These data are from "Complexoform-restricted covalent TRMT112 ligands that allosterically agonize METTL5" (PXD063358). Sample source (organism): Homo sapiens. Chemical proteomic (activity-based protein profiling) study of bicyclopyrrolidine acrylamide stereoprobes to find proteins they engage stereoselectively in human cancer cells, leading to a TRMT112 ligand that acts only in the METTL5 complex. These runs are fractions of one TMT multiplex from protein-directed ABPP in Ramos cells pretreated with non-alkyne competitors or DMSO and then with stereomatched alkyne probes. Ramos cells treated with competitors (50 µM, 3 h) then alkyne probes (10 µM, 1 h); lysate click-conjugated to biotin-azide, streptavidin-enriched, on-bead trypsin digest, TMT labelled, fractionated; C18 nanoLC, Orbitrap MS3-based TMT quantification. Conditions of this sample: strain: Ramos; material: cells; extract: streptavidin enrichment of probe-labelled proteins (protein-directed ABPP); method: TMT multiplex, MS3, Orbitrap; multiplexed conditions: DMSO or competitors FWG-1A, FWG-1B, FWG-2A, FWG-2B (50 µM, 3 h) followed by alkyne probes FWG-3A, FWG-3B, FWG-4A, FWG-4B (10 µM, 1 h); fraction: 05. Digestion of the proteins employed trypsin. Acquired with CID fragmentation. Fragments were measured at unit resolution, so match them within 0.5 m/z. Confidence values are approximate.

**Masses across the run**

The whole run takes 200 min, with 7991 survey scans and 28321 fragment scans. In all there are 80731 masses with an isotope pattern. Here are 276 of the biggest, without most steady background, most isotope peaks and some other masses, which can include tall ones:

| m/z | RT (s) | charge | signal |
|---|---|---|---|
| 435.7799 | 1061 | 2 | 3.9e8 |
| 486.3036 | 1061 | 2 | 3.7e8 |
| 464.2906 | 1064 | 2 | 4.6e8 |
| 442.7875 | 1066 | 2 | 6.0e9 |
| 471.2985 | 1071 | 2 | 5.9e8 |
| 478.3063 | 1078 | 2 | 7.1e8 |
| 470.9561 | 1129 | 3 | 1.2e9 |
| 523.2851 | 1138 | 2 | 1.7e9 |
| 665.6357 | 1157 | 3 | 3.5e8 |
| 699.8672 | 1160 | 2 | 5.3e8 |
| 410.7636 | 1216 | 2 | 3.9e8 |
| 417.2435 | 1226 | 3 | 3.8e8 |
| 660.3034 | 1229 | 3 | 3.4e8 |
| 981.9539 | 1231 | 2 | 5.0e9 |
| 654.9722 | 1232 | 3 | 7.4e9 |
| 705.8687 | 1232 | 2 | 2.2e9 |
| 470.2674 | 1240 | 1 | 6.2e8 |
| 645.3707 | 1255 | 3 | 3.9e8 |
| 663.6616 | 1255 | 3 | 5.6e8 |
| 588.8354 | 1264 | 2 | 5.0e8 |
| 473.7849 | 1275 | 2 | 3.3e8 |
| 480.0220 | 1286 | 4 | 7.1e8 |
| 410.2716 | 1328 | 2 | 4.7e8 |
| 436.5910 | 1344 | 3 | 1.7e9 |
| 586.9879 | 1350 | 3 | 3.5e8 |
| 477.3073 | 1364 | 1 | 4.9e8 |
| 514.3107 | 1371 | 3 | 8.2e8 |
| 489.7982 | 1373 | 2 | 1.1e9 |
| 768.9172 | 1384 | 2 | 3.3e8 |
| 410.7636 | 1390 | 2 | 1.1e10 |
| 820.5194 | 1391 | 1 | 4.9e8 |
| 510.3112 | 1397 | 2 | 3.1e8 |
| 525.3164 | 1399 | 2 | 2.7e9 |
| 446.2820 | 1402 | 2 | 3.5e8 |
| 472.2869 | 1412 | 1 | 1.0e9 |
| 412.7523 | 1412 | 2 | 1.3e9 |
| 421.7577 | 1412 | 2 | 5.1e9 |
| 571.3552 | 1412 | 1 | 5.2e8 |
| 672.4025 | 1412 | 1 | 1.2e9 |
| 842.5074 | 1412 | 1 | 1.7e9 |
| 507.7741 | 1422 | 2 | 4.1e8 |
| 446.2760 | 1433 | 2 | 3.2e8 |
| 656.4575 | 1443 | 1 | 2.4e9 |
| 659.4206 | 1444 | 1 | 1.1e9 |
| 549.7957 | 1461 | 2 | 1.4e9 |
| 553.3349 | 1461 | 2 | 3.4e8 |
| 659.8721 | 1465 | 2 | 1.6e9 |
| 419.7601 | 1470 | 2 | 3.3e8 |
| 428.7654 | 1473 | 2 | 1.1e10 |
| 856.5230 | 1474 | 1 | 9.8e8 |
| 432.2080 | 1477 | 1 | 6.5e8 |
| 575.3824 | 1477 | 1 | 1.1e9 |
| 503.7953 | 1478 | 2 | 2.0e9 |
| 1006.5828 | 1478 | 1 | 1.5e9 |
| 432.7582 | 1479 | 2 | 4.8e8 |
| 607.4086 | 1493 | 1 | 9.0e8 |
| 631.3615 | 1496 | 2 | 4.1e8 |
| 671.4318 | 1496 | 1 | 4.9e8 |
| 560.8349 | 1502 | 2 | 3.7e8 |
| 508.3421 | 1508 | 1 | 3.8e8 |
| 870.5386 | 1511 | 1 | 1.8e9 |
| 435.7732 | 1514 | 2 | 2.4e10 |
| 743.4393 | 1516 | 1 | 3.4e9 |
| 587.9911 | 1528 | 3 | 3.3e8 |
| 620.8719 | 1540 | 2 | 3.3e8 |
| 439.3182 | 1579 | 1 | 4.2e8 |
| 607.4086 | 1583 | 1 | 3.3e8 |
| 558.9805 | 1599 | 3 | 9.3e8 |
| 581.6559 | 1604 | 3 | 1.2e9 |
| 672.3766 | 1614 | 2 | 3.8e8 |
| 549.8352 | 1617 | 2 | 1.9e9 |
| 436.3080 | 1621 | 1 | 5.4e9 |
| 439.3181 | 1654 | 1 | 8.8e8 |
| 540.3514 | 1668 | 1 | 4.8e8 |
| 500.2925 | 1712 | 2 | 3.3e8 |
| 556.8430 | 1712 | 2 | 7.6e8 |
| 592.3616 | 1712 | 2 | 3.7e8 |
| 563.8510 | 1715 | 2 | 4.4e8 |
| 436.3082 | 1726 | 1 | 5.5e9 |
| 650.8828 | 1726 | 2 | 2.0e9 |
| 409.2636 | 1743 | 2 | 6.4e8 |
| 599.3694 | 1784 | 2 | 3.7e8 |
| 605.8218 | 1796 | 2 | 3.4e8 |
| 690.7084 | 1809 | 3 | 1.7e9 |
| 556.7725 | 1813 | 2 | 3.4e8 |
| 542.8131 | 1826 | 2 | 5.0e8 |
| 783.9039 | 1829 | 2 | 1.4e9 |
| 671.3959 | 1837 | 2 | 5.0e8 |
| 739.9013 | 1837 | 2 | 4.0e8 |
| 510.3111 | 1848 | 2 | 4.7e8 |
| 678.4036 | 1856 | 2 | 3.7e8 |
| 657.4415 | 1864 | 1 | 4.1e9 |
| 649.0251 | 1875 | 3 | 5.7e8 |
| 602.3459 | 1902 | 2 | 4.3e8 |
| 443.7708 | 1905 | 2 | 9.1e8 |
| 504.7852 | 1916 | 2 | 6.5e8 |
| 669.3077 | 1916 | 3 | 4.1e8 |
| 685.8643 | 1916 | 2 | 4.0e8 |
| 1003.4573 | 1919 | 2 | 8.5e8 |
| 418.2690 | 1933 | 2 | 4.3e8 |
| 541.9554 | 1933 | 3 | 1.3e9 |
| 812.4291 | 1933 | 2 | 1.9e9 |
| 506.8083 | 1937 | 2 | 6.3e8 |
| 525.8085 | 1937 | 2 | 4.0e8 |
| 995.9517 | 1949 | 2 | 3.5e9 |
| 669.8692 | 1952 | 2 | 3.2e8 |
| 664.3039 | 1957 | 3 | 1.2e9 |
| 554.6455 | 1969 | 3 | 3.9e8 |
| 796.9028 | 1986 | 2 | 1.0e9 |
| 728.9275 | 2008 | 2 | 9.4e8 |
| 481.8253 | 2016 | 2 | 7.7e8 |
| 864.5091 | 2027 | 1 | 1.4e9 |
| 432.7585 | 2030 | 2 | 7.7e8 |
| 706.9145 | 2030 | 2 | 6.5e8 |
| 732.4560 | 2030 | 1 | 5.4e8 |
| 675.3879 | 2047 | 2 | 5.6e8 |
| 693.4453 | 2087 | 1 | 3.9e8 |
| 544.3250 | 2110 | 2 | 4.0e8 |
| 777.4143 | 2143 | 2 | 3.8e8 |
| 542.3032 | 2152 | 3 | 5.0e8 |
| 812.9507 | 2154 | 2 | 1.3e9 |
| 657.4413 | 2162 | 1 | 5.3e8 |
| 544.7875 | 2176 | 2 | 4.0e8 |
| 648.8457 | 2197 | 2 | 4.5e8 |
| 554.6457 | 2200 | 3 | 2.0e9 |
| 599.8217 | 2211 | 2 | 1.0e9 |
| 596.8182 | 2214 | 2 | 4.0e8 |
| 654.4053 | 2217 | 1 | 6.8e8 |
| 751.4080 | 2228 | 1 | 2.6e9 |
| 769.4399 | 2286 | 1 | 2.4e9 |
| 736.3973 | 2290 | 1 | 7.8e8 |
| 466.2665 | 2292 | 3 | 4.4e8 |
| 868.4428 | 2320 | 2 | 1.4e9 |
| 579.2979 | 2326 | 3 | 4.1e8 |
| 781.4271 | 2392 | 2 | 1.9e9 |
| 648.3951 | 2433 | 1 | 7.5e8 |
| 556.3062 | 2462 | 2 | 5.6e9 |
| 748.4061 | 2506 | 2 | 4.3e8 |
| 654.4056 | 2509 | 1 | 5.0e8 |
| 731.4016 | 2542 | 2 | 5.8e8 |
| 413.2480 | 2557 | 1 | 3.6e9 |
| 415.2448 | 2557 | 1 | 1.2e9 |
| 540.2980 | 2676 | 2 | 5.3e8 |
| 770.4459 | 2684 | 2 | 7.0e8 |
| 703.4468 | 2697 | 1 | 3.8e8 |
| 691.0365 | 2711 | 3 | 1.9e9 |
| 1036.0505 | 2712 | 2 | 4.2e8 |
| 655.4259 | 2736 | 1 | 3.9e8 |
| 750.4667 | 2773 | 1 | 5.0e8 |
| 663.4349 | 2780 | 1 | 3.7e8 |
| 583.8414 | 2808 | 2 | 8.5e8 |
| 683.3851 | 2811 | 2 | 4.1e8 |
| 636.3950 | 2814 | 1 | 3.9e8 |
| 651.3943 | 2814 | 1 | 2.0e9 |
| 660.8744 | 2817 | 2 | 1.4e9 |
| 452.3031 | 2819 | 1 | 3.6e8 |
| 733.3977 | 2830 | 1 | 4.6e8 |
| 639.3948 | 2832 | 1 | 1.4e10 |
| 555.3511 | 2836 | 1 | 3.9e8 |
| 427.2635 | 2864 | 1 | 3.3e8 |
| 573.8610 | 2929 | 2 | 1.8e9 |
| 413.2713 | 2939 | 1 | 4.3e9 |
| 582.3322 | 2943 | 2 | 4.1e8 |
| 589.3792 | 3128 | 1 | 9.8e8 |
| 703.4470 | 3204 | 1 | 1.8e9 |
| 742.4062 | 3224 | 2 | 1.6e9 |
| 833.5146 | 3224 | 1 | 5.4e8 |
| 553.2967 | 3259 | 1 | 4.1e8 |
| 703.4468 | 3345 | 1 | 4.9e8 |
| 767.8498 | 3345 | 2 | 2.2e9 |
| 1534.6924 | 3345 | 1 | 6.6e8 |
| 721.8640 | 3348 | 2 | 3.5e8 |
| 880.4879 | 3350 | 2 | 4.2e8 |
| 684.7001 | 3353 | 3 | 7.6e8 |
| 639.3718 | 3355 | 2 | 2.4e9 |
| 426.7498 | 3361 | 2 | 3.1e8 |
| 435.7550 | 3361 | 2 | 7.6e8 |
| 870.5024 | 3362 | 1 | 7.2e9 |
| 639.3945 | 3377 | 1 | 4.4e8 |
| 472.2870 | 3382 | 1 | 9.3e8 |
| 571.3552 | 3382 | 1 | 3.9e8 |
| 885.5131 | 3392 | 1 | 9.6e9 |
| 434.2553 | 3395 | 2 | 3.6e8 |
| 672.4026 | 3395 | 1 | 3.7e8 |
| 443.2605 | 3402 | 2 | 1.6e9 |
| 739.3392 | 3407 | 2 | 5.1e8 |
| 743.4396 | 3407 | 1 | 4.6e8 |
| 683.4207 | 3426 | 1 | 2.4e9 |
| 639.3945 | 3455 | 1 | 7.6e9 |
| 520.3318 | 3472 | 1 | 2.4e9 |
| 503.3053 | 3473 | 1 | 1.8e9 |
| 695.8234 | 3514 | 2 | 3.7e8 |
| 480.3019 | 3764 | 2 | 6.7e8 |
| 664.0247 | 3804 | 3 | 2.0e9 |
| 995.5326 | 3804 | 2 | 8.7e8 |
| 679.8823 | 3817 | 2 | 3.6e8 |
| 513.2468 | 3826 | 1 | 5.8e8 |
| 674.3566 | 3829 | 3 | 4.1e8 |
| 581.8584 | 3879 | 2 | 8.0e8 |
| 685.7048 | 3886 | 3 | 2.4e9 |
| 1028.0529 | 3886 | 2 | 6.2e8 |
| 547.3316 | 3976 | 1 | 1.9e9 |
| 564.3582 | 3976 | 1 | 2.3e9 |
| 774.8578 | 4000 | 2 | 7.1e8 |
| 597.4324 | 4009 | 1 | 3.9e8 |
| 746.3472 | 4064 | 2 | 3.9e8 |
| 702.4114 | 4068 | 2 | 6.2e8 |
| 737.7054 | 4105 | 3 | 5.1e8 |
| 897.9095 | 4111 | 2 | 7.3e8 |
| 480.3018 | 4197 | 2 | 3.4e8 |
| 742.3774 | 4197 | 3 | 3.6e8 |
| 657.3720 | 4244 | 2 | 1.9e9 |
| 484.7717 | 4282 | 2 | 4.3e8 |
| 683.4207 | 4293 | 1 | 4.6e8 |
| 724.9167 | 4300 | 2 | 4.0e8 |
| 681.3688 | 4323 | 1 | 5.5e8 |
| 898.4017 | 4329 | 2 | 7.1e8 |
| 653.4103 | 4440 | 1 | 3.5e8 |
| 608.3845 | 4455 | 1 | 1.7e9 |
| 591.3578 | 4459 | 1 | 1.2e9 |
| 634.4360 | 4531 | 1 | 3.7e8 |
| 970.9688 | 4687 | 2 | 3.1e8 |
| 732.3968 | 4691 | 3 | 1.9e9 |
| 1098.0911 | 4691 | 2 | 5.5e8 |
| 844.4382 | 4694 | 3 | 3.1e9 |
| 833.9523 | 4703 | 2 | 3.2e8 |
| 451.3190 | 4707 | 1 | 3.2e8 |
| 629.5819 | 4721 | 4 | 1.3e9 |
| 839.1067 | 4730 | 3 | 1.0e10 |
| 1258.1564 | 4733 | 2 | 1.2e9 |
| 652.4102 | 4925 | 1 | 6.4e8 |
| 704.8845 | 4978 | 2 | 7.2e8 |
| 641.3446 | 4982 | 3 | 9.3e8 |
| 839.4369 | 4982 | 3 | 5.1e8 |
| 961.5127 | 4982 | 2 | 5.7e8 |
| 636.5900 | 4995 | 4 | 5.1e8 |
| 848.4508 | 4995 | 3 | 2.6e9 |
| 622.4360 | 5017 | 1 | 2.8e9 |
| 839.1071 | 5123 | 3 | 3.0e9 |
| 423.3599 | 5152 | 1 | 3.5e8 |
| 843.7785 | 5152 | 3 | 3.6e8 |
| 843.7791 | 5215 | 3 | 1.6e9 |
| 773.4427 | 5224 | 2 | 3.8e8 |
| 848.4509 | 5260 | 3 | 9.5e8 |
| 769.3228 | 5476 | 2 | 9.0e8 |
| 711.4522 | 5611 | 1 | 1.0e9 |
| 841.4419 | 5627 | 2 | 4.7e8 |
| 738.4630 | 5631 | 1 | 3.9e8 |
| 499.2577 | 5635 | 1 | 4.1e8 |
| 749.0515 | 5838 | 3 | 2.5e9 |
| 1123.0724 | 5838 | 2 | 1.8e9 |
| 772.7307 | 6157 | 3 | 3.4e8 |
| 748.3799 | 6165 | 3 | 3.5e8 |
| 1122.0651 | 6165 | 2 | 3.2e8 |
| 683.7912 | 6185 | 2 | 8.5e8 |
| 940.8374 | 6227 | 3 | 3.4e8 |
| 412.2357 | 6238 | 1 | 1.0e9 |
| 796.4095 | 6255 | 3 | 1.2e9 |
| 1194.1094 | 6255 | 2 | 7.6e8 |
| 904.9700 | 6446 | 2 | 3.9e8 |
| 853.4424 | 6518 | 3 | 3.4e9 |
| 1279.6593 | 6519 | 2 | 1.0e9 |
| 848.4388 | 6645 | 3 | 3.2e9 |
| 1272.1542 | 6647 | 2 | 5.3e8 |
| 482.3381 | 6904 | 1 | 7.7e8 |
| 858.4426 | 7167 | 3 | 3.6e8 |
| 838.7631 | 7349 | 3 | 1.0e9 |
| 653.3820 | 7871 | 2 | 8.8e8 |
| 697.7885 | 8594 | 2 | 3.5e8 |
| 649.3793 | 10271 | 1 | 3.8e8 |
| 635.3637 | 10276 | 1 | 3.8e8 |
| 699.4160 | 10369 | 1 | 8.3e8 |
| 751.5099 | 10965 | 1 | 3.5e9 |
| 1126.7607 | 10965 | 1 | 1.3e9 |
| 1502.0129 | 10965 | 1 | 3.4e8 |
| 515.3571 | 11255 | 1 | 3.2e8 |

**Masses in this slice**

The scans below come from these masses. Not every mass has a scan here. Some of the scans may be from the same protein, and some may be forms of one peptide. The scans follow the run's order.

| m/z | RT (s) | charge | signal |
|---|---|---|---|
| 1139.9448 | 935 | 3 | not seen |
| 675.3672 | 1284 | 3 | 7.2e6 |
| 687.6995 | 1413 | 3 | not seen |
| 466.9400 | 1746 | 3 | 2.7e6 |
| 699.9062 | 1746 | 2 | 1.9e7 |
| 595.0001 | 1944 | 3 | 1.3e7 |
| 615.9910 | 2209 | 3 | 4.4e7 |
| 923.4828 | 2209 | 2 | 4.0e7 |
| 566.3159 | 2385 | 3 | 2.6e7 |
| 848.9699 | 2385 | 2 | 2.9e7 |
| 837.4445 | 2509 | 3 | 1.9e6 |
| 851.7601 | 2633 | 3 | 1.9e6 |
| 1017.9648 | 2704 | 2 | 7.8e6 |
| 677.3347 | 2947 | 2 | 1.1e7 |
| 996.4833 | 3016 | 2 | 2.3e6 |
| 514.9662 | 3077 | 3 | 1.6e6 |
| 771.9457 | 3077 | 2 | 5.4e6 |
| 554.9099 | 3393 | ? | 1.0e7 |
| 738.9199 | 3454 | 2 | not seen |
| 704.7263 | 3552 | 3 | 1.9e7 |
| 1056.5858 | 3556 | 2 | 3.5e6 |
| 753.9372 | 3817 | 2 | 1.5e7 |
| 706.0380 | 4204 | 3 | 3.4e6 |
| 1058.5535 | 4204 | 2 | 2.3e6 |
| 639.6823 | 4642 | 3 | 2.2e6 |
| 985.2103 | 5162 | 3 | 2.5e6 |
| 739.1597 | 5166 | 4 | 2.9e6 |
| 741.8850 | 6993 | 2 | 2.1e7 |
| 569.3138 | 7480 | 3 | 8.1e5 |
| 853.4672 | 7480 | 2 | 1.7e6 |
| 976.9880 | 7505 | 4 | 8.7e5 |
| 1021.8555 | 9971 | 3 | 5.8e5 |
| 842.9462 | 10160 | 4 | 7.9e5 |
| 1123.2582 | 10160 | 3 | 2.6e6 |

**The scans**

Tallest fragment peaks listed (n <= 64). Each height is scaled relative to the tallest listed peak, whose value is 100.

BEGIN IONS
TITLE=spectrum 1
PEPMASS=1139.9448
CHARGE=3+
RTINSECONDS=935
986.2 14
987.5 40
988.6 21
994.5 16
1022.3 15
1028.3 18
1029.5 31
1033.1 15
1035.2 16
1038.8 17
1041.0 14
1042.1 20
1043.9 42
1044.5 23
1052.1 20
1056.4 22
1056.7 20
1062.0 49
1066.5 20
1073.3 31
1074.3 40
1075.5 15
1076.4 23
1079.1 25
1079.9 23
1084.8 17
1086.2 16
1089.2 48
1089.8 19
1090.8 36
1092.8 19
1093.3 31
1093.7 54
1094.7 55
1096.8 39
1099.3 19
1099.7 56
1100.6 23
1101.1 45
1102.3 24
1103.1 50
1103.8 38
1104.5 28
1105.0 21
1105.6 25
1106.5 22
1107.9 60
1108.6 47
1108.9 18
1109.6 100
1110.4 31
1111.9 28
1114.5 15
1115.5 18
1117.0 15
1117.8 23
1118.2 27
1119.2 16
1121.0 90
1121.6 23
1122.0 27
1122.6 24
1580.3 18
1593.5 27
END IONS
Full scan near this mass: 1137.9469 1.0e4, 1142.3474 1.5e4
Peptide call: unknown

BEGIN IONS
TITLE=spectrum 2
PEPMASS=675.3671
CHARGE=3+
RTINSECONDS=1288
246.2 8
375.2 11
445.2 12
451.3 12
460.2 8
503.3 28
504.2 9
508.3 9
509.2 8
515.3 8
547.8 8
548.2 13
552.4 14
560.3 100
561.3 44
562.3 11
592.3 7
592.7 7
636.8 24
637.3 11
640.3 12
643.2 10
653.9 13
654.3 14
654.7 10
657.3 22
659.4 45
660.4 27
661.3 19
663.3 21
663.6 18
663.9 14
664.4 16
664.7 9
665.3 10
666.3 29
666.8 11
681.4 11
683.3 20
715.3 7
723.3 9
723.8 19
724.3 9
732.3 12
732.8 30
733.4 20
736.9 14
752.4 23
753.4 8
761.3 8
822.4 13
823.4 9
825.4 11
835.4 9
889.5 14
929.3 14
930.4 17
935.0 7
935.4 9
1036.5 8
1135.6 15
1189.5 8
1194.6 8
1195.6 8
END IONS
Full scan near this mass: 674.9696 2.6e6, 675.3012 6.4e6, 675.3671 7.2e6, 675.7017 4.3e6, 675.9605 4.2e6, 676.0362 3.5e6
Peptide call: [+304.2071]-AEGSSNSVVHAETK[+304.2071] (0.99)
Source protein: Cyclin-dependent kinase 12 (CDK12, Q9NYV4)
Peak annotations: 451.3: y1, 552.4: y2, 681.4: y3, 752.4: y4, 889.5: y5, 825.4: y13²⁺, 1036.5: b8, 1135.6: b9, 636.8: b10²⁺, 736.9: b12²⁺, 460.2: b7-H2O²⁺, 822.4: a6, 753.4: y4+i

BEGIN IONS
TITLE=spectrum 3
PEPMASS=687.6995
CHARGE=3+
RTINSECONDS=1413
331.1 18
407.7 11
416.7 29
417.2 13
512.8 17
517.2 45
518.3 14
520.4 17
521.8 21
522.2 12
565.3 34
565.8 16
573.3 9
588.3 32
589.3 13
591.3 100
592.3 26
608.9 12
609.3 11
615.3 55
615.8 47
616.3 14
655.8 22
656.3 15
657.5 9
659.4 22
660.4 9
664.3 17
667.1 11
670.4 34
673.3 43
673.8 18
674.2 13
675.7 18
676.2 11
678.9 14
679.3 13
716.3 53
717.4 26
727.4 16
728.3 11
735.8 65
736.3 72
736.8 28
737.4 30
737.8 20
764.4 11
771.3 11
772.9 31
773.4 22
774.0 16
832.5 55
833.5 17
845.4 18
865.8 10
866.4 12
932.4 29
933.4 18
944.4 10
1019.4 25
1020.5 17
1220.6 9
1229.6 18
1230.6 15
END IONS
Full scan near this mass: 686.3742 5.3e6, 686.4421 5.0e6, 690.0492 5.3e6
Peptide call: SK[+304.2071]APGSPLSSEGAAGEGVR (0.98)
Source protein: CapZ-interacting protein (RCSD1, Q6JBY9)
Peak annotations: 331.1: y3, 517.2: y5, 588.3: y6, 716.3: y8, 845.4: y9, 932.4: y10, 1019.4: y11, 1229.6: y13, 615.3: y13²⁺, 736.3: y16²⁺, 771.3: y17²⁺, 520.4: b2, 591.3: b3, 832.5: b6, 416.7: b6²⁺, 521.8: b8²⁺, 565.3: b9²⁺, 608.9: b10²⁺, 673.3: b11²⁺, 772.9: b14²⁺, 866.4: b16²⁺, 573.3: b3-H2O, 670.4: b4-H2O, 664.3: b11-H2O²⁺, 518.3: y5+i, 589.3: y6+i, 592.3: b3+i, 717.4: y8+i, 833.5: b6+i, 933.4: y10+i, 1020.5: y11+i, 1230.6: y13+i

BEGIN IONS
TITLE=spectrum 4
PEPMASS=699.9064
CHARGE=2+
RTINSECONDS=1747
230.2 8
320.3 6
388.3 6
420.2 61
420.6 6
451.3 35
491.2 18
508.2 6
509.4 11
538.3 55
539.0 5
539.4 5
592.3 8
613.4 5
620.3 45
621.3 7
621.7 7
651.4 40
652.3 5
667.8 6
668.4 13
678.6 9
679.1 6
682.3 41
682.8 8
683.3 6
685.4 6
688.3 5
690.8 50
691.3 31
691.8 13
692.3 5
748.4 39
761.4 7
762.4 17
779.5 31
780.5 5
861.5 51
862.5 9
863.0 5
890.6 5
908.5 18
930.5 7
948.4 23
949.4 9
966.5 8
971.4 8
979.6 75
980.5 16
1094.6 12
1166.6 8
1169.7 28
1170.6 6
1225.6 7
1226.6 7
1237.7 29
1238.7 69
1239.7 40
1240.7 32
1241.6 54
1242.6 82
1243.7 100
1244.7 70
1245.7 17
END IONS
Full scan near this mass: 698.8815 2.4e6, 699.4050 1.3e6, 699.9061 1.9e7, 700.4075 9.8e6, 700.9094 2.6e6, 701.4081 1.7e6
Peptide call: [+304.2071]-DAEQLSK[+304.2071] (0.99)
Source protein: Dual specificity protein phosphatase 22 (DUSP22, Q9NRW4)
Peak annotations: 451.3: y1, 538.3: y2, 651.4: y3, 779.5: y4, 908.5: y5, 979.6: y6, 420.2: b1, 491.2: b2, 620.3: b3, 748.4: b4, 861.5: b5, 948.4: b6, 761.4: y4-H2O, 762.4: y4-NH3, 890.6: y5-H2O, 930.5: b6-H2O, 592.3: a3, 690.8: prec-H2O²⁺, 621.3: b3+i, 652.3: y3+i, 780.5: y4+i, 862.5: b5+i, 949.4: b6+i, 980.5: y6+i

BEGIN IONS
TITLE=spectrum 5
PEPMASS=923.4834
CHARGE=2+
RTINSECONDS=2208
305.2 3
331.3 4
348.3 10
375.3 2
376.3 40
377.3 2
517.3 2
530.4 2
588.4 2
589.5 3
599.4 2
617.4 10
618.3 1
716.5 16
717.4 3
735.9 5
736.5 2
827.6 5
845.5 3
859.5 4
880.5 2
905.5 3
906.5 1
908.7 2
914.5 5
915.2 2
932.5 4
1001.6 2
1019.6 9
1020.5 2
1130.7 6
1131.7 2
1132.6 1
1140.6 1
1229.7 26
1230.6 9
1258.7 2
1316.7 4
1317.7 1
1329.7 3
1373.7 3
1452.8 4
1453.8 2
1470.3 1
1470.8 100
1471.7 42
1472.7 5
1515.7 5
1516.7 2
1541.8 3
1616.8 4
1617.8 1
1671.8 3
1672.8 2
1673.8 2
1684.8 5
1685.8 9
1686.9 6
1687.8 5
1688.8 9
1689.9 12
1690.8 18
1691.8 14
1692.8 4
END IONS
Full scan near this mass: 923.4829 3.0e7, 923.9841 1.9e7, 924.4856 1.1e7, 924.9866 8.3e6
Against scan 3, the neutral mass is about 215.12 Da lighter. Recurring here: that scan's y5, y6, y8, y9, y10, y11, y13 and y16²⁺. Moved by the same mass: that scan's b3 to 376.3 (b1 here), b6 to 617.4 (b4 here).
Peptide call: [+304.2071]-APGSPLSSEGAAGEGVR (0.99)
Source protein: CapZ-interacting protein (RCSD1, Q6JBY9)
Peak annotations: 331.3: y3, 517.3: y5, 588.4: y6, 716.5: y8, 845.5: y9, 932.5: y10, 1019.6: y11, 1229.7: y13, 1316.7: y14, 1373.7: y15, 1470.8: y16, 735.9: y16²⁺, 376.3: b1, 530.4: b3, 617.4: b4, 827.6: b6, 1130.7: b9, 1258.7: b11, 1329.7: b12, 1515.7: b14, 1671.8: b16, 1452.8: y16-H2O, 599.4: b4-H2O, 348.3: a1, 589.5: a4, 377.3: b1+i, 618.3: b4+i, 717.4: y8+i, 1020.5: y11+i, 1131.7: b9+i, 1230.6: y13+i, 1317.7: y14+i, 1471.7: y16+i, 1516.7: b14+i, 1672.8: b16+i

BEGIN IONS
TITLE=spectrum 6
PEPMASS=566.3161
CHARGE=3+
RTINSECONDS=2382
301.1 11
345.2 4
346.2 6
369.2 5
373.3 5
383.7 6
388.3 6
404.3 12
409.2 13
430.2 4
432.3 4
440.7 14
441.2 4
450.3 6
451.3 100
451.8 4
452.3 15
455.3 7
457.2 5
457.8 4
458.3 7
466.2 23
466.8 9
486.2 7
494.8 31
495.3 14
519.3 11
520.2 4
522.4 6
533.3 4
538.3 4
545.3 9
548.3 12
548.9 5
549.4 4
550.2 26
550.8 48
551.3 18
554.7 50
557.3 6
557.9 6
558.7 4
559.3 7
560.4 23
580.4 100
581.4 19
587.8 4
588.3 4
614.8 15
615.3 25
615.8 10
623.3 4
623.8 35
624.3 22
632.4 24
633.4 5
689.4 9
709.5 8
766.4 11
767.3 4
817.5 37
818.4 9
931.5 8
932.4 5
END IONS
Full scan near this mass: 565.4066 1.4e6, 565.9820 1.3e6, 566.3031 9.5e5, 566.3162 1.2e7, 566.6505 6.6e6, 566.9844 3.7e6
Peptide call: [+304.2071]-VDLGQNGEEK[+304.2071] (0.99)
Source protein: CapZ-interacting protein (RCSD1, Q6JBY9)
Peak annotations: 451.3: y1, 580.4: y2, 709.5: y3, 766.4: y4, 383.7: y4²⁺, 440.7: y5²⁺, 533.3: y7²⁺, 404.3: b1, 519.3: b2, 632.4: b3, 689.4: b4, 817.5: b5, 409.2: b5²⁺, 931.5: b6, 466.2: b6²⁺, 494.8: b7²⁺, 559.3: b8²⁺, 623.8: b9²⁺, 550.2: b8-H2O²⁺, 614.8: b9-H2O²⁺, 560.4: prec-H2O³⁺, 520.2: b2+i, 581.4: y2+i, 633.4: b3+i, 767.3: y4+i, 818.4: b5+i, 932.4: b6+i

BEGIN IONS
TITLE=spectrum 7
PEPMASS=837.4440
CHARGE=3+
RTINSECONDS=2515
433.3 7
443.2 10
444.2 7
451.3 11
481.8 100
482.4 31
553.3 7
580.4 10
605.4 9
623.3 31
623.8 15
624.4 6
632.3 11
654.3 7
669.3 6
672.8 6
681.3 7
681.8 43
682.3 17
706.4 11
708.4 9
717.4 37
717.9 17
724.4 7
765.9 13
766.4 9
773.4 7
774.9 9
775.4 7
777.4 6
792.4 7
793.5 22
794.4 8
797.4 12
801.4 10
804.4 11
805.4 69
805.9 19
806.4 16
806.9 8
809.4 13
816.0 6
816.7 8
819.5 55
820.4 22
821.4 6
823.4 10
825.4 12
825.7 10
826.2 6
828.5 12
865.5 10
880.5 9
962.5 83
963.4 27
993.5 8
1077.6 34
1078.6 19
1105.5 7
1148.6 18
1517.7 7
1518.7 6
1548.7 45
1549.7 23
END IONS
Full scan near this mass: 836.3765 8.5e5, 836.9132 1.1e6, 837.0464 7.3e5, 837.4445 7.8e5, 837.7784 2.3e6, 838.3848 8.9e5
Peptide call: [+304.2071]-QATSTSGPASAVADPPSTEK[+304.2071] (0.99)
Source protein: Serine/Arginine-related protein 53 (RSRC1, Q96IZ7)
Peak annotations: 451.3: y1, 580.4: y2, 681.3: y3, 865.5: y5, 962.5: y6, 481.8: y6²⁺, 1077.6: y7, 1148.6: y8, 816.0: y14²⁺, 605.4: b3, 793.5: b5, 880.5: b6, 1105.5: b9, 553.3: b9²⁺, 632.3: b11²⁺, 681.8: b12²⁺, 717.4: b13²⁺, 1548.7: b14, 774.9: b14²⁺, 823.4: b15²⁺, 623.3: b11-H2O²⁺, 672.8: b12-H2O²⁺, 708.4: b13-H2O²⁺, 765.9: b14-H2O²⁺, 794.4: b5+i, 963.4: y6+i, 1078.6: y7+i, 1549.7: b14+i

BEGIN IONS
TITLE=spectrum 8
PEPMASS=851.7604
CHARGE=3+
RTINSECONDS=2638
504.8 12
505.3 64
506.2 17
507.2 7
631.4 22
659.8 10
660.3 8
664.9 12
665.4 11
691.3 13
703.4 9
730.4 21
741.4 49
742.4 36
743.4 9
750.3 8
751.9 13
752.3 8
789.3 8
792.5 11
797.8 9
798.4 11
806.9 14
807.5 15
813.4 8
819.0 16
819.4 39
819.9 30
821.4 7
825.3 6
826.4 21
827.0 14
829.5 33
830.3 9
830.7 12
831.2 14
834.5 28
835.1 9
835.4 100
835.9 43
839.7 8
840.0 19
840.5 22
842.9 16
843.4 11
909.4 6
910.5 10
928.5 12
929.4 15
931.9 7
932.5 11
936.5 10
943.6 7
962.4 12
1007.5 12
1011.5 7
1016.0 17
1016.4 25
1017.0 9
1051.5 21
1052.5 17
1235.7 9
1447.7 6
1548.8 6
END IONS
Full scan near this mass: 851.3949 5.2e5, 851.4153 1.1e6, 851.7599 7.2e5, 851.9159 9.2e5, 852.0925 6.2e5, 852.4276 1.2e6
Peptide call: [+304.2071]-NLVVVNQQESSDSGTSVSENR (0.99)
Source protein: E3 ubiquitin-protein ligase Mdm2 (MDM2, Q00987)
Peak annotations: 505.3: y4, 691.3: y6, 792.5: y7, 936.5: y9, 1051.5: y10, 1011.5: y19²⁺, 631.4: b3, 730.4: b4, 829.5: b5, 943.6: b6, 751.9: b11²⁺, 932.5: b15²⁺, 506.2: y4+i, 1052.5: y10+i

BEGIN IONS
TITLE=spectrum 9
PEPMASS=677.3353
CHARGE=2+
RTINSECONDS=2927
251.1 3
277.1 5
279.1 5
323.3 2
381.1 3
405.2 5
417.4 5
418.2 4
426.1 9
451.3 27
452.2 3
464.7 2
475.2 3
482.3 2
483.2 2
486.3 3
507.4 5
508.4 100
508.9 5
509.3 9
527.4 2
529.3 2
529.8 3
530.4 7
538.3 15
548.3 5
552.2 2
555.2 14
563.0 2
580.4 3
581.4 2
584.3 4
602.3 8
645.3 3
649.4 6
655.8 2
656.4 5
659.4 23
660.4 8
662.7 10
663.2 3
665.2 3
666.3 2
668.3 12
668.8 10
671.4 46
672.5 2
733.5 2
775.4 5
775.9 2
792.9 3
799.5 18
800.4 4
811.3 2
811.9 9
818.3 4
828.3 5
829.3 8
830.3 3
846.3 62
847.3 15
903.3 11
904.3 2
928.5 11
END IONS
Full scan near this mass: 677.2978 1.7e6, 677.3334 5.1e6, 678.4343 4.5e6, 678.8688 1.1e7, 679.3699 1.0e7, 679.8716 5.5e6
Peptide call: DYFEQYGK[+304.2071] (0.99)
Source protein: Heterogeneous nuclear ribonucleoprotein A1 (HNRNPA1, P09651) (or a close relative)
Peak annotations: 451.3: y1, 508.4: y2, 671.4: y3, 799.5: y4, 928.5: y5, 538.3: y6²⁺, 279.1: b2, 426.1: b3, 555.2: b4, 846.3: b6, 903.3: b7, 665.2: b5-H2O, 828.3: b6-H2O, 829.3: b6-NH3, 251.1: a2, 818.3: a6, 668.3: prec-H2O²⁺, 452.2: y1+i, 672.5: y3+i, 800.4: y4+i, 830.3: b6-NH3+i, 847.3: b6+i, 904.3: b7+i

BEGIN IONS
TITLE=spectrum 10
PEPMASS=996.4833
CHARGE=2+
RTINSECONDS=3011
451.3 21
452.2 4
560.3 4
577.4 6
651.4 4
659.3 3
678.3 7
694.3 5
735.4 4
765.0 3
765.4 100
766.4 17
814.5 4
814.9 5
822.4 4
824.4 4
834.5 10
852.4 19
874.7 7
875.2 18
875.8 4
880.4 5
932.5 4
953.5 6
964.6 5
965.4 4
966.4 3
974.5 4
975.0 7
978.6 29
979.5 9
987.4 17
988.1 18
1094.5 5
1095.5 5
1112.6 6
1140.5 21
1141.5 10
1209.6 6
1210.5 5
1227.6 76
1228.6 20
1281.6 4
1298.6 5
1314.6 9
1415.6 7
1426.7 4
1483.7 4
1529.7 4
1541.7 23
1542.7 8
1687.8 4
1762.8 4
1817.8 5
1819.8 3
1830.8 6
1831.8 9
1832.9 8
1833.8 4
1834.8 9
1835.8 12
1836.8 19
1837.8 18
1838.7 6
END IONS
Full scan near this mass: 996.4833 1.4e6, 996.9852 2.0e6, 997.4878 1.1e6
Peptide call: [+304.2071]-GTNTSSPYDAGADYLR (0.99)
Source protein: Zinc finger protein 280C (ZNF280C, Q8ND82)
Peak annotations: 451.3: y3, 694.3: y6, 880.4: y8, 1140.5: y10, 1227.6: y11, 1314.6: y12, 1415.6: y13, 1529.7: y14, 577.4: b3, 678.3: b4, 852.4: b6, 1112.6: b8, 1298.6: b10, 1426.7: b12, 1541.7: b13, 1817.8: b15, 560.3: b3-NH3, 834.5: b6-H2O, 932.5: b7-NH3, 1094.5: b8-H2O, 1281.6: b10-NH3, 1687.8: b14-NH3, 824.4: a6, 765.4: y7 or b5, 987.4: prec-H2O²⁺, 452.2: y3+i, 1141.5: y10+i, 1228.6: y11+i, 1542.7: b13+i

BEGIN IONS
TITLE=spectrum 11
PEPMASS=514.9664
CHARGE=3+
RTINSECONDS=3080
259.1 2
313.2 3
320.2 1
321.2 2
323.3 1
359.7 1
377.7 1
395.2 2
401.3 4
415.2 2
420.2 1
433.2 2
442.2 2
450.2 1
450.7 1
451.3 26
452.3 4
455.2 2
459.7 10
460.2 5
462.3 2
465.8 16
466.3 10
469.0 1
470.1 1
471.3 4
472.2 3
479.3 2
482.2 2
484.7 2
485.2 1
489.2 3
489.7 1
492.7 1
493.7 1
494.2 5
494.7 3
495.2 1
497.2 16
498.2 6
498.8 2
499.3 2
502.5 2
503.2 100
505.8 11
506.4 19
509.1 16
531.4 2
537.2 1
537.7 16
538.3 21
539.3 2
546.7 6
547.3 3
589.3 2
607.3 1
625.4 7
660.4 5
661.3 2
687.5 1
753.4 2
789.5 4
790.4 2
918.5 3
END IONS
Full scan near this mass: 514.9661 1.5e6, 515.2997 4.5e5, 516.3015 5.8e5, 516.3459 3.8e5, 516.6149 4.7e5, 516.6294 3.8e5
Peptide call: [+304.2071]-LLEEESSK[+304.2071] (0.99)
Source protein: Switch-associated protein 70 (SWAP70, Q9UH65)
Peak annotations: 451.3: y1, 538.3: y2, 625.4: y3, 313.2: y3²⁺, 531.4: b2, 660.4: b3, 789.5: b4, 395.2: b4²⁺, 918.5: b5, 459.7: b5²⁺, 503.2: b6²⁺, 546.7: b7²⁺, 537.7: b7-H2O²⁺, 509.1: prec-H2O³⁺, 452.3: y1+i, 539.3: y2+i, 661.3: b3+i, 790.4: b4+i

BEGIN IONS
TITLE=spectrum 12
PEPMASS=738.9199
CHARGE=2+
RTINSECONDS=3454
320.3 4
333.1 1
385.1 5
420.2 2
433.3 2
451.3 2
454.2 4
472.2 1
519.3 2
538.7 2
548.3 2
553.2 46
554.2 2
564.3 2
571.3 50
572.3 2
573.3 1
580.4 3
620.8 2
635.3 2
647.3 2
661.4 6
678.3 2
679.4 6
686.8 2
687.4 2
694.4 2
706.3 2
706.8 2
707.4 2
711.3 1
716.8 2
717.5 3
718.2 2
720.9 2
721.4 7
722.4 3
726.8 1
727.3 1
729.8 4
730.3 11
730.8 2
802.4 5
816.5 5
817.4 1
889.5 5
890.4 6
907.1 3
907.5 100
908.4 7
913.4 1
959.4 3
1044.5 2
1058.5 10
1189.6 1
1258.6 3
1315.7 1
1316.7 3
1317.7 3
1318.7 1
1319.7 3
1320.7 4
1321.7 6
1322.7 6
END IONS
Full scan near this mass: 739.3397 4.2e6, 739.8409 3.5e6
Peptide call: [+304.2071]-QLDETNALLR (0.90)
Source protein: Rho-associated protein kinase 2 (ROCK2, O75116)
Peak annotations: 687.4: y6, 816.5: y7, 1044.5: y9, 661.4: b3, 1058.5: b7-H2O, 817.4: y7+i

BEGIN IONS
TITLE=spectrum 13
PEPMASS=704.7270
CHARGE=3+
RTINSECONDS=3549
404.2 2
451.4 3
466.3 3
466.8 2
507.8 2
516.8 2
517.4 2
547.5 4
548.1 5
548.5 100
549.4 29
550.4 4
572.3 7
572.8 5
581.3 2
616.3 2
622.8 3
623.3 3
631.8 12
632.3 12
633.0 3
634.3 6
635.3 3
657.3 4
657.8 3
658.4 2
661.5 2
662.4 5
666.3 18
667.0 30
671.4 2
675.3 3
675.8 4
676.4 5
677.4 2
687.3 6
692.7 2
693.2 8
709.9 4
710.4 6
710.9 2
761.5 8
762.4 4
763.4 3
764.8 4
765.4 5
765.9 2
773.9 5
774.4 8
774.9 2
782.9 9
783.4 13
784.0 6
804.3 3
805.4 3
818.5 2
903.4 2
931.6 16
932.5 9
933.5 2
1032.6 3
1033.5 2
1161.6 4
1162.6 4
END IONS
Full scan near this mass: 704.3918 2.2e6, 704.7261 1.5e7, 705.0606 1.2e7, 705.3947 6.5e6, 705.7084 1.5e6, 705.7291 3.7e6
Peptide call: [+304.2071]-EEVVGLTETSSQPK[+304.2071] (0.99)
Source protein: B-lymphocyte antigen CD20 (MS4A1, P11836)
Peak annotations: 451.4: y1, 548.5: y2, 662.4: b3, 761.5: b4, 818.5: b5, 931.6: b6, 1032.6: b7, 1161.6: b8, 632.3: b9²⁺, 675.3: b10²⁺, 783.4: b12²⁺, 666.3: b10-H2O²⁺, 634.3: a3, 549.4: y2+i, 762.4: b4+i, 932.5: b6+i, 1033.5: b7+i, 1162.6: b8+i

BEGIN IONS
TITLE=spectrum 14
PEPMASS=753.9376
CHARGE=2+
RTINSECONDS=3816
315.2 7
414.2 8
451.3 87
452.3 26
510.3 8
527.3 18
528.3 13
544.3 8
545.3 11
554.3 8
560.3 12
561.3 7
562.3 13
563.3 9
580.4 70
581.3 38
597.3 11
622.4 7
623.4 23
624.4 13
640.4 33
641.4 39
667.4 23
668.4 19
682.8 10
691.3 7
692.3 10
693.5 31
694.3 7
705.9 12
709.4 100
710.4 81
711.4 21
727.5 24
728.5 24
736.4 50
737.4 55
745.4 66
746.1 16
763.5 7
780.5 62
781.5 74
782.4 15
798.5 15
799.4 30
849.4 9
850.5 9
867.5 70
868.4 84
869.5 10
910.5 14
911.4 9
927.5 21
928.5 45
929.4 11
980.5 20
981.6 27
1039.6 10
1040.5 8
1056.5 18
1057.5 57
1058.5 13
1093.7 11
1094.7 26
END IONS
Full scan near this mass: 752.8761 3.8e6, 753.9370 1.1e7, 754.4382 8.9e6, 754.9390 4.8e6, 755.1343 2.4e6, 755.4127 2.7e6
Peptide call: SNIVLLSAEEK[+304.2071] (0.99)
Source protein: B-lymphocyte antigen CD20 (MS4A1, P11836)
Peak annotations: 451.3: y1, 580.4: y2, 709.4: y3, 780.5: y4, 867.5: y5, 980.5: y6, 1093.7: y7, 315.2: b3, 414.2: b4, 527.3: b5, 640.4: b6, 727.5: b7, 798.5: b8, 927.5: b9, 1056.5: b10, 691.3: y3-H2O, 763.5: y4-NH3, 850.5: y5-NH3, 510.3: b5-NH3, 622.4: b6-H2O, 623.4: b6-NH3, 781.5: b8-NH3, 910.5: b9-NH3, 1039.6: b10-NH3, 452.3: y1+i, 782.4: b8-NH3+i, 911.4: b9-NH3+i, 1040.5: b10-NH3+i

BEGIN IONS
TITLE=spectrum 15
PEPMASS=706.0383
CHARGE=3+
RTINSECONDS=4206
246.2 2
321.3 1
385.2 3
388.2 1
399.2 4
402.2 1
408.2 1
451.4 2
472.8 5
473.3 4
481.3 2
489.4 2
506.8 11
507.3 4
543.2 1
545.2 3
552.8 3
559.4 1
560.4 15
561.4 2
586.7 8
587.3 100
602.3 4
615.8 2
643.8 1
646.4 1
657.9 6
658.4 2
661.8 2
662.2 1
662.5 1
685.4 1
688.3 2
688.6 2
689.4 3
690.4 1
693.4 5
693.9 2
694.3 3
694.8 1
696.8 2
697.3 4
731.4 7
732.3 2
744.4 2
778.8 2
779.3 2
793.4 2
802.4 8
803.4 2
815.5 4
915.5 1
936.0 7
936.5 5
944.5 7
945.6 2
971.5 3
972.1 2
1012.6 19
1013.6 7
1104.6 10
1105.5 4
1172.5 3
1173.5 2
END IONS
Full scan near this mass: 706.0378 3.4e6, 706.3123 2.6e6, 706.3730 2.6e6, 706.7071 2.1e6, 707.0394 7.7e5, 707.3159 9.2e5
Peptide call: [+304.2071]-ALAPSAEC[+57.0215]PIAEENLAR (0.99)
Source protein: Germinal-center associated nuclear protein (MCM3AP, O60318)
Peak annotations: 473.3: y4, 602.3: y5, 731.4: y6, 802.4: y7, 915.5: y8, 1012.6: y9, 506.8: y9²⁺, 1172.5: y10, 586.7: y10²⁺, 489.4: b2, 560.4: b3, 744.4: b5, 815.5: b6, 944.5: b7, 1104.6: b8, 552.8: b8²⁺, 657.9: b10²⁺, 693.4: b11²⁺, 936.0: b15²⁺, 971.5: b16²⁺, 561.4: b3+i, 732.3: y6+i, 803.4: y7+i, 945.6: b7+i, 1013.6: y9+i, 1105.5: b8+i, 1173.5: y10+i

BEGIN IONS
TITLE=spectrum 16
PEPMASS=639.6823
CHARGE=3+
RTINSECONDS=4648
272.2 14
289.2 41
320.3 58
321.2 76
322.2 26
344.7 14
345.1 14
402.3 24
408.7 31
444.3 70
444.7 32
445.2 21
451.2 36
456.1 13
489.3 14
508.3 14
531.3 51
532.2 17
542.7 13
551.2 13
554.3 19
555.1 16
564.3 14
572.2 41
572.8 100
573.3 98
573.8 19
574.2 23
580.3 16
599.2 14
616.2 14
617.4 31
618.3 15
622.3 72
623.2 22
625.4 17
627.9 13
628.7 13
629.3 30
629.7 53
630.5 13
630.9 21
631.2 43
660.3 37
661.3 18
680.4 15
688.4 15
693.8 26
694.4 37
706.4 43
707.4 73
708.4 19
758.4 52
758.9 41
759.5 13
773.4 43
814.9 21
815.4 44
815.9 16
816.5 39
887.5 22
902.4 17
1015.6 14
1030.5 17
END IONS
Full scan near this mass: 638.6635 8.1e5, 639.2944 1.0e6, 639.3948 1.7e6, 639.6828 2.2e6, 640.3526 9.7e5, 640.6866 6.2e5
Peptide call: [+304.2071]-ALQAQAQELEELNR (0.99)
Source protein: Ras association domain-containing protein 7 (RASSF7, Q02833)
Peak annotations: 289.2: y2, 402.3: y3, 531.3: y4, 660.3: y5, 773.4: y6, 902.4: y7, 1030.5: y8, 551.2: y9²⁺, 489.3: b2, 617.4: b3, 688.4: b4, 887.5: b6, 1015.6: b7, 508.3: b7²⁺, 572.8: b8²⁺, 629.7: b9²⁺, 694.4: b10²⁺, 758.4: b11²⁺, 815.4: b12²⁺, 532.2: y4+i, 618.3: b3+i, 661.3: y5+i

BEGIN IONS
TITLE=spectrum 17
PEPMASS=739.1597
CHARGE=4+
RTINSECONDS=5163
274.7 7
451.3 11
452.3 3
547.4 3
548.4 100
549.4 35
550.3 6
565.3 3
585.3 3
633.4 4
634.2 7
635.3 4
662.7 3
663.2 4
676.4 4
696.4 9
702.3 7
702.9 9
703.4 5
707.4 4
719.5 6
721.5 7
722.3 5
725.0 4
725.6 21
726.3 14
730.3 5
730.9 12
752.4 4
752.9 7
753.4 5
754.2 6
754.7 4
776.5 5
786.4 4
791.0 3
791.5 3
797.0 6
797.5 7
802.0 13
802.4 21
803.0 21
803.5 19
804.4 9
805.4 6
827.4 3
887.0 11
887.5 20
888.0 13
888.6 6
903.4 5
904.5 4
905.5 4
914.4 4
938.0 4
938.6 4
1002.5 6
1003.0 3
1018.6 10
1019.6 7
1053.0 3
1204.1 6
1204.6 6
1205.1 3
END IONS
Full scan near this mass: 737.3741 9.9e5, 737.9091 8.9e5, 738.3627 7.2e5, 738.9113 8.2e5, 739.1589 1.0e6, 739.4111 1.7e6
Peptide call: EQTIEIK[+304.2071]EEVVGLTETSSQPK[+304.2071] (0.99)
Source protein: B-lymphocyte antigen CD20 (MS4A1, P11836)
Peak annotations: 451.3: y1, 548.4: y2, 702.9: b9²⁺, 752.4: b10²⁺, 802.4: b11²⁺, 887.5: b13²⁺, 696.4: b6-H2O, 452.3: y1+i, 549.4: y2+i

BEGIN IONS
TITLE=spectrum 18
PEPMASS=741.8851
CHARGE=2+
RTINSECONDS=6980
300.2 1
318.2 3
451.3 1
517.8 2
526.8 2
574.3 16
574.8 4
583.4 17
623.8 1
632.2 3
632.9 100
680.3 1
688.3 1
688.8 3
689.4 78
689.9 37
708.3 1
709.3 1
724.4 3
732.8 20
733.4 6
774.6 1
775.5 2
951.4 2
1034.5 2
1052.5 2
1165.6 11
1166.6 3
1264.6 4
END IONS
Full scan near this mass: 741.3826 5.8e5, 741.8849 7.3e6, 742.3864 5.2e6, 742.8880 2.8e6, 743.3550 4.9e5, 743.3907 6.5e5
Peptide call: [+304.2071]-EESDWTIVLS (0.90)
Source protein: Branched-chain-amino-acid aminotransferase, cytosolic (BCAT1, P54687)
Peak annotations: 318.2: y3, 951.4: b5, 1052.5: b6, 1165.6: b7, 1264.6: b8, 300.2: y3-H2O, 632.2: b3-H2O, 1034.5: b6-H2O, 732.8: prec-H2O²⁺, 1166.6: b7+i

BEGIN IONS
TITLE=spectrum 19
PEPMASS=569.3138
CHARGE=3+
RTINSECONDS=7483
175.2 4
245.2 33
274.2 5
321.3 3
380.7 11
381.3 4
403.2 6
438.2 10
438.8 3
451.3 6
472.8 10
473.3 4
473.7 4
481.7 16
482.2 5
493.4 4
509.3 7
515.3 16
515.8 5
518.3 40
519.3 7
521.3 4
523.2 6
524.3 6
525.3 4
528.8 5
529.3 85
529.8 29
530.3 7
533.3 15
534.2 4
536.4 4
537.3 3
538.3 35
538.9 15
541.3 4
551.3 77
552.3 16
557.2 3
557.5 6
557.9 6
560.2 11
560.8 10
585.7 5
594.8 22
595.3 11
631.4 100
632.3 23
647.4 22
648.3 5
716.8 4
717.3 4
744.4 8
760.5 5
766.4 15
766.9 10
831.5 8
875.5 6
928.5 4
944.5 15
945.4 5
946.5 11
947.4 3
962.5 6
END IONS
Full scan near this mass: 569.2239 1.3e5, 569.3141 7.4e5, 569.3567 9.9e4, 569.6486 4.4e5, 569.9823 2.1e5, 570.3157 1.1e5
Peptide call: [+304.2071]-NLDLDSIIDEVR (0.99)
Source protein: Keratin, type II cytoskeletal 71 (KRT71, Q3SY84) (or a close relative), a common contaminant
Peak annotations: 175.2: y1, 274.2: y2, 403.2: y3, 518.3: y4, 631.4: y5, 744.4: y6, 831.5: y7, 946.5: y8, 647.4: b3, 760.5: b4, 380.7: b4²⁺, 875.5: b5, 438.2: b5²⁺, 962.5: b6, 481.7: b6²⁺, 538.3: b7²⁺, 594.8: b8²⁺, 766.4: b11²⁺, 515.3: b2-NH3, 944.5: b6-H2O, 472.8: b6-H2O²⁺, 529.3: b7-H2O²⁺, 519.3: y4+i, 632.3: y5+i, 648.3: b3+i, 945.4: b6-H2O+i, 947.4: y8+i

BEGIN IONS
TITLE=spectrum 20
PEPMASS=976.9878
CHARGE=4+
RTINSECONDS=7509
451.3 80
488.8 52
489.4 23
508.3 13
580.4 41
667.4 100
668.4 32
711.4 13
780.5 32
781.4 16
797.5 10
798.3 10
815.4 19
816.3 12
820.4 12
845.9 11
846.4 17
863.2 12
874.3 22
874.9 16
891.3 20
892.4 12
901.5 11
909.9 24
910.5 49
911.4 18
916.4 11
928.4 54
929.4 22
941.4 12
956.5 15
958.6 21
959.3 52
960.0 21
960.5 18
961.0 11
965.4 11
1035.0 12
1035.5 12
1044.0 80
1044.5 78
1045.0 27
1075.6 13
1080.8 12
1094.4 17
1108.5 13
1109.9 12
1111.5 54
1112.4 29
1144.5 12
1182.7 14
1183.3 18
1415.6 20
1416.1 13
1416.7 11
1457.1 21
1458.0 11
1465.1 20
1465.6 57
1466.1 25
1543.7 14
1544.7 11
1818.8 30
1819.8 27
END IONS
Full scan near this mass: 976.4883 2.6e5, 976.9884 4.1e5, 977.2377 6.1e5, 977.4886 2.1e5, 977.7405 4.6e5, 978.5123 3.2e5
Peptide call: NGQESGLEIGTDTIQFGAPASNGNENEVVPVLSEK[+304.2071] (0.90)
Source protein: Protein PRRC2C (PRRC2C, Q9Y520)
Peak annotations: 451.3: y1, 580.4: y2, 667.4: y3, 780.5: y4, 488.8: y6²⁺, 1075.6: y7, 916.4: y14²⁺, 960.0: y15²⁺, 1044.0: y17²⁺, 1108.5: y19²⁺, 815.4: b8, 928.4: b9, 1415.6: b14, 1543.7: b15, 845.9: b16²⁺, 874.3: b17²⁺, 1818.8: b18, 909.9: b18²⁺, 1094.4: b22²⁺, 1416.1: b28²⁺, 1465.6: b29²⁺, 1035.0: y17-H2O²⁺, 798.3: b8-NH3, 958.6: b19²⁺ or y6-H2O, 668.4: y3+i, 781.4: y4+i, 816.3: b8+i, 929.4: b9+i, 1544.7: b15+i, 1819.8: b18+i

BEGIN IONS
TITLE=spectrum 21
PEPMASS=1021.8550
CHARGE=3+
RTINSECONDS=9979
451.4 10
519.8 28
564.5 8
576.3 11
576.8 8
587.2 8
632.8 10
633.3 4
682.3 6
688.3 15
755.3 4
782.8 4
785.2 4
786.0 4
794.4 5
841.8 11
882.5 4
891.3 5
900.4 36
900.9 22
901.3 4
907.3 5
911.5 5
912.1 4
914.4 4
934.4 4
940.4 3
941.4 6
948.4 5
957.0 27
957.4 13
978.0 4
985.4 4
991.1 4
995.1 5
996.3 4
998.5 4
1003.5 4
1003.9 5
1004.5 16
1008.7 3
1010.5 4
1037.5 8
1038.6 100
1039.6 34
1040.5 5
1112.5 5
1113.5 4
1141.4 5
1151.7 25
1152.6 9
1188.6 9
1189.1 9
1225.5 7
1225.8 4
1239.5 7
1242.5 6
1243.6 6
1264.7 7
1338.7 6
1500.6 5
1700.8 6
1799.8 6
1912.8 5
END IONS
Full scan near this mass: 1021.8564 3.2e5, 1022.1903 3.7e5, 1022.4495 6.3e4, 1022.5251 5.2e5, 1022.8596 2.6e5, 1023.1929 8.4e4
Peptide call: NVEDETPQDLTEESLVLLPFDDLK[+304.2071] (0.99)
Source protein: NF-kappa-B inhibitor epsilon (NFKBIE, O00221)
Peak annotations: 451.4: y1, 564.5: y2, 941.4: y5, 1038.6: y6, 519.8: y6²⁺, 1151.7: y7, 576.3: y7²⁺, 1264.7: y8, 632.8: y8²⁺, 911.5: y13²⁺, 1189.1: y18²⁺, 587.2: b5, 688.3: b6, 1141.4: b10, 1242.5: b11, 1500.6: b13, 1700.8: b15, 1799.8: b16, 900.4: b16²⁺, 1912.8: b17, 957.0: b17²⁺, 1010.5: b9-H2O, 1225.5: b11-NH3, 841.8: b15-H2O²⁺, 1004.5: b18-H2O²⁺, 1039.6: y6+i, 1152.6: y7+i, 1243.6: b11+i

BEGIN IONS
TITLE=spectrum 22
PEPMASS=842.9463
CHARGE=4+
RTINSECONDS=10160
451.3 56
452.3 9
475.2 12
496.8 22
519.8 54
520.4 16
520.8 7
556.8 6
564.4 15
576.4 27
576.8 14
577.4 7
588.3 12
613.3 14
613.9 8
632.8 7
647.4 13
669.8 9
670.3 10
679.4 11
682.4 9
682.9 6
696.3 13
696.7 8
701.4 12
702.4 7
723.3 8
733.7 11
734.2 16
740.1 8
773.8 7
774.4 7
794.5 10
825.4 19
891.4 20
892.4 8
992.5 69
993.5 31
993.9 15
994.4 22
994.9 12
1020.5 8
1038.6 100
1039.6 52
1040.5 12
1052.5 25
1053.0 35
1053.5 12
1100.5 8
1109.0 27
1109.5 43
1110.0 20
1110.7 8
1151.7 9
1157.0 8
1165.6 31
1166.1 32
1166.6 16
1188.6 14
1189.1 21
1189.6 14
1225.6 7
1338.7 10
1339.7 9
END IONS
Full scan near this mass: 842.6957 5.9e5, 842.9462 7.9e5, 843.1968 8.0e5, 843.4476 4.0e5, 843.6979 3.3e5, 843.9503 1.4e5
Peptide call: [+304.2071]-NVEDETPQDLTEESLVLLPFDDLK[+304.2071] selected as M+1 (0.90)
Source protein: NF-kappa-B inhibitor epsilon (NFKBIE, O00221)
Peak annotations: 451.3: y1, 564.4: y2, 679.4: y3, 794.5: y4, 1038.6: y6, 519.8: y6²⁺, 1151.7: y7, 576.4: y7²⁺, 632.8: y8²⁺, 682.4: y9²⁺, 1189.1: y18²⁺, 647.4: b3, 891.4: b5, 992.5: b6, 773.8: b11²⁺, 1053.0: b16²⁺, 1109.5: b17²⁺, 1165.6: b18²⁺, 1020.5: y6-H2O, 993.9: b15-H2O²⁺, 452.3: y1+i, 892.4: b5+i, 993.5: b6+i, 1039.6: y6+i

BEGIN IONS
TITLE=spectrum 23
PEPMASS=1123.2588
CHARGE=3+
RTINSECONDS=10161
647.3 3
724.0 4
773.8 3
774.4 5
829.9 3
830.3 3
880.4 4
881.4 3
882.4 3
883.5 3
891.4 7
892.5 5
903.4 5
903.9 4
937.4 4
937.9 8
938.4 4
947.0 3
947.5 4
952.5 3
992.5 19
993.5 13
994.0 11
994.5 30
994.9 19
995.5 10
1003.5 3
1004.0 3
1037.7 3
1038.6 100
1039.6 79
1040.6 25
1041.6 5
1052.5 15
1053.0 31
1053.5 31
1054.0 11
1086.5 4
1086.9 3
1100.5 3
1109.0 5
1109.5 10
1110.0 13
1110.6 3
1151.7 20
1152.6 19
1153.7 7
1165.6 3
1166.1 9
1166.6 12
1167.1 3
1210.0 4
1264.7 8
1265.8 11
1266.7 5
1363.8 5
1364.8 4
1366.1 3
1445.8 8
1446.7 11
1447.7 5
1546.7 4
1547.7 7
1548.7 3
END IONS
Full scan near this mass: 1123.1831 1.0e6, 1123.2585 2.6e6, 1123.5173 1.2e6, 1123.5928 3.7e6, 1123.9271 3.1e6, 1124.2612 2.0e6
Relative to scan 21, this peptide measures about 304.21 Da heavier. The peaks in common include that scan's y6, y7 and y8. Shifted by that mass, divided by the ion's charge: scan 21's b5 to 891.4, b6 to 992.5, b10 to 1445.8, b11 to 1546.7, b17²⁺ to 1109.5.
Peptide call: [+304.2071]-NVEDETPQDLTEESLVLLPFDDLK[+304.2071] (0.90)
Source protein: NF-kappa-B inhibitor epsilon (NFKBIE, O00221)
Peak annotations: 1038.6: y6, 1151.7: y7, 1264.7: y8, 1363.8: y9, 647.3: b3, 891.4: b5, 992.5: b6, 1445.8: b10, 1546.7: b11, 1053.0: b16²⁺, 1109.5: b17²⁺, 1165.6: b18²⁺, 937.4: b14-H2O²⁺, 994.5: b15-H2O²⁺, 993.5: b6+i, 1039.6: y6+i, 1364.8: y9+i

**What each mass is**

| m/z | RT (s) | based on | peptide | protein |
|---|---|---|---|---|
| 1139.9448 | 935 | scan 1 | not assigned | - |
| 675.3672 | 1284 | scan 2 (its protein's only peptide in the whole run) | [+304.2071]-AEGSSNSVVHAETK[+304.2071] | CDK12 (rests on one peptide) |
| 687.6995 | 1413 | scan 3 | SK[+304.2071]APGSPLSSEGAAGEGVR | RCSD1 |
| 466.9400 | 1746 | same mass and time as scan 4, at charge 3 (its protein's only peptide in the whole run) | [+304.2071]-DAEQLSK[+304.2071] | DUSP22 (rests on one peptide) |
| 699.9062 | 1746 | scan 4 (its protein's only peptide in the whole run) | [+304.2071]-DAEQLSK[+304.2071] | DUSP22 (rests on one peptide) |
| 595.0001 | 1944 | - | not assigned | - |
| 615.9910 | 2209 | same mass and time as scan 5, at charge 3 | [+304.2071]-APGSPLSSEGAAGEGVR | RCSD1 |
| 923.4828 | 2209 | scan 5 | [+304.2071]-APGSPLSSEGAAGEGVR | RCSD1 |
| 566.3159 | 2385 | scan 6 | [+304.2071]-VDLGQNGEEK[+304.2071] | RCSD1 |
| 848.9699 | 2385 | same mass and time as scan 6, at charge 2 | [+304.2071]-VDLGQNGEEK[+304.2071] | RCSD1 |
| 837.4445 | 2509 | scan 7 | [+304.2071]-QATSTSGPASAVADPPSTEK[+304.2071] | RSRC1 |
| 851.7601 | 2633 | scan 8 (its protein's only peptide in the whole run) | [+304.2071]-NLVVVNQQESSDSGTSVSENR | MDM2 (rests on one peptide) |
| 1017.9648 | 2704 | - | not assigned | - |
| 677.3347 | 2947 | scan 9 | DYFEQYGK[+304.2071] | HNRNPA1 (or a close relative) |
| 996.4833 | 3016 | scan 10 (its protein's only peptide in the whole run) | [+304.2071]-GTNTSSPYDAGADYLR | ZNF280C (rests on one peptide) |
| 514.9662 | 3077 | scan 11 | [+304.2071]-LLEEESSK[+304.2071] | SWAP70 |
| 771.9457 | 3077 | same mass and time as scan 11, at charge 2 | [+304.2071]-LLEEESSK[+304.2071] | SWAP70 |
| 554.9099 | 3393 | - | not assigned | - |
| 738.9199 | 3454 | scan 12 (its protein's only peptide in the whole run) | [+304.2071]-QLDETNALLR | ROCK2 (rests on one peptide) |
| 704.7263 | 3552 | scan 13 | [+304.2071]-EEVVGLTETSSQPK[+304.2071] | MS4A1 |
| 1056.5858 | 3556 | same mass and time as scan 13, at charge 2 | [+304.2071]-EEVVGLTETSSQPK[+304.2071] | MS4A1 |
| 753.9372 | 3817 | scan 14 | SNIVLLSAEEK[+304.2071] | MS4A1 |
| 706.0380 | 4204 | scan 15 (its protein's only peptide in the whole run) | [+304.2071]-ALAPSAEC[+57.0215]PIAEENLAR | MCM3AP (rests on one peptide) |
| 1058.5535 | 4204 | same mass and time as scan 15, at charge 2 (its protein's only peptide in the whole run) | [+304.2071]-ALAPSAEC[+57.0215]PIAEENLAR | MCM3AP (rests on one peptide) |
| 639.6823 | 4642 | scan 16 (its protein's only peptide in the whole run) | [+304.2071]-ALQAQAQELEELNR | RASSF7 (rests on one peptide) |
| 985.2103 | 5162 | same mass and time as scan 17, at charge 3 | EQTIEIK[+304.2071]EEVVGLTETSSQPK[+304.2071] | MS4A1 |
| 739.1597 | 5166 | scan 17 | EQTIEIK[+304.2071]EEVVGLTETSSQPK[+304.2071] | MS4A1 |
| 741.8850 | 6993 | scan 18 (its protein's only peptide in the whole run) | [+304.2071]-EESDWTIVLS | BCAT1 (rests on one peptide) |
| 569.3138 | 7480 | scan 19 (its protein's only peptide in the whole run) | [+304.2071]-NLDLDSIIDEVR | KRT71 (or a close relative), a contaminant (rests on one peptide) |
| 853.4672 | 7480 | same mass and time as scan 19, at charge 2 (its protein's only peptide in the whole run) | [+304.2071]-NLDLDSIIDEVR | KRT71 (or a close relative), a contaminant (rests on one peptide) |
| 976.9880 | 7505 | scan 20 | NGQESGLEIGTDTIQFGAPASNGNENEVVPVLSEK[+304.2071] | PRRC2C |
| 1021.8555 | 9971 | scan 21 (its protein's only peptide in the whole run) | NVEDETPQDLTEESLVLLPFDDLK[+304.2071] | NFKBIE (rests on one peptide) |
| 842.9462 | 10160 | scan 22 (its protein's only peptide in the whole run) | [+304.2071]-NVEDETPQDLTEESLVLLPFDDLK[+304.2071] selected as M+1 | NFKBIE (rests on one peptide) |
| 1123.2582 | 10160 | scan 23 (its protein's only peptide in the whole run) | [+304.2071]-NVEDETPQDLTEESLVLLPFDDLK[+304.2071] | NFKBIE (rests on one peptide) |

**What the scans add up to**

- Scans 3, 5 and 6: 3 peptides of CapZ-interacting protein (RCSD1, Q6JBY9). These scans cover residues 58-67 and 211-229 of its 416 residues.
- Scans 13, 14 and 17: 3 peptides of B-lymphocyte antigen CD20 (MS4A1, P11836). These scans cover residues 225-235 and 237-257 of its 297 residues.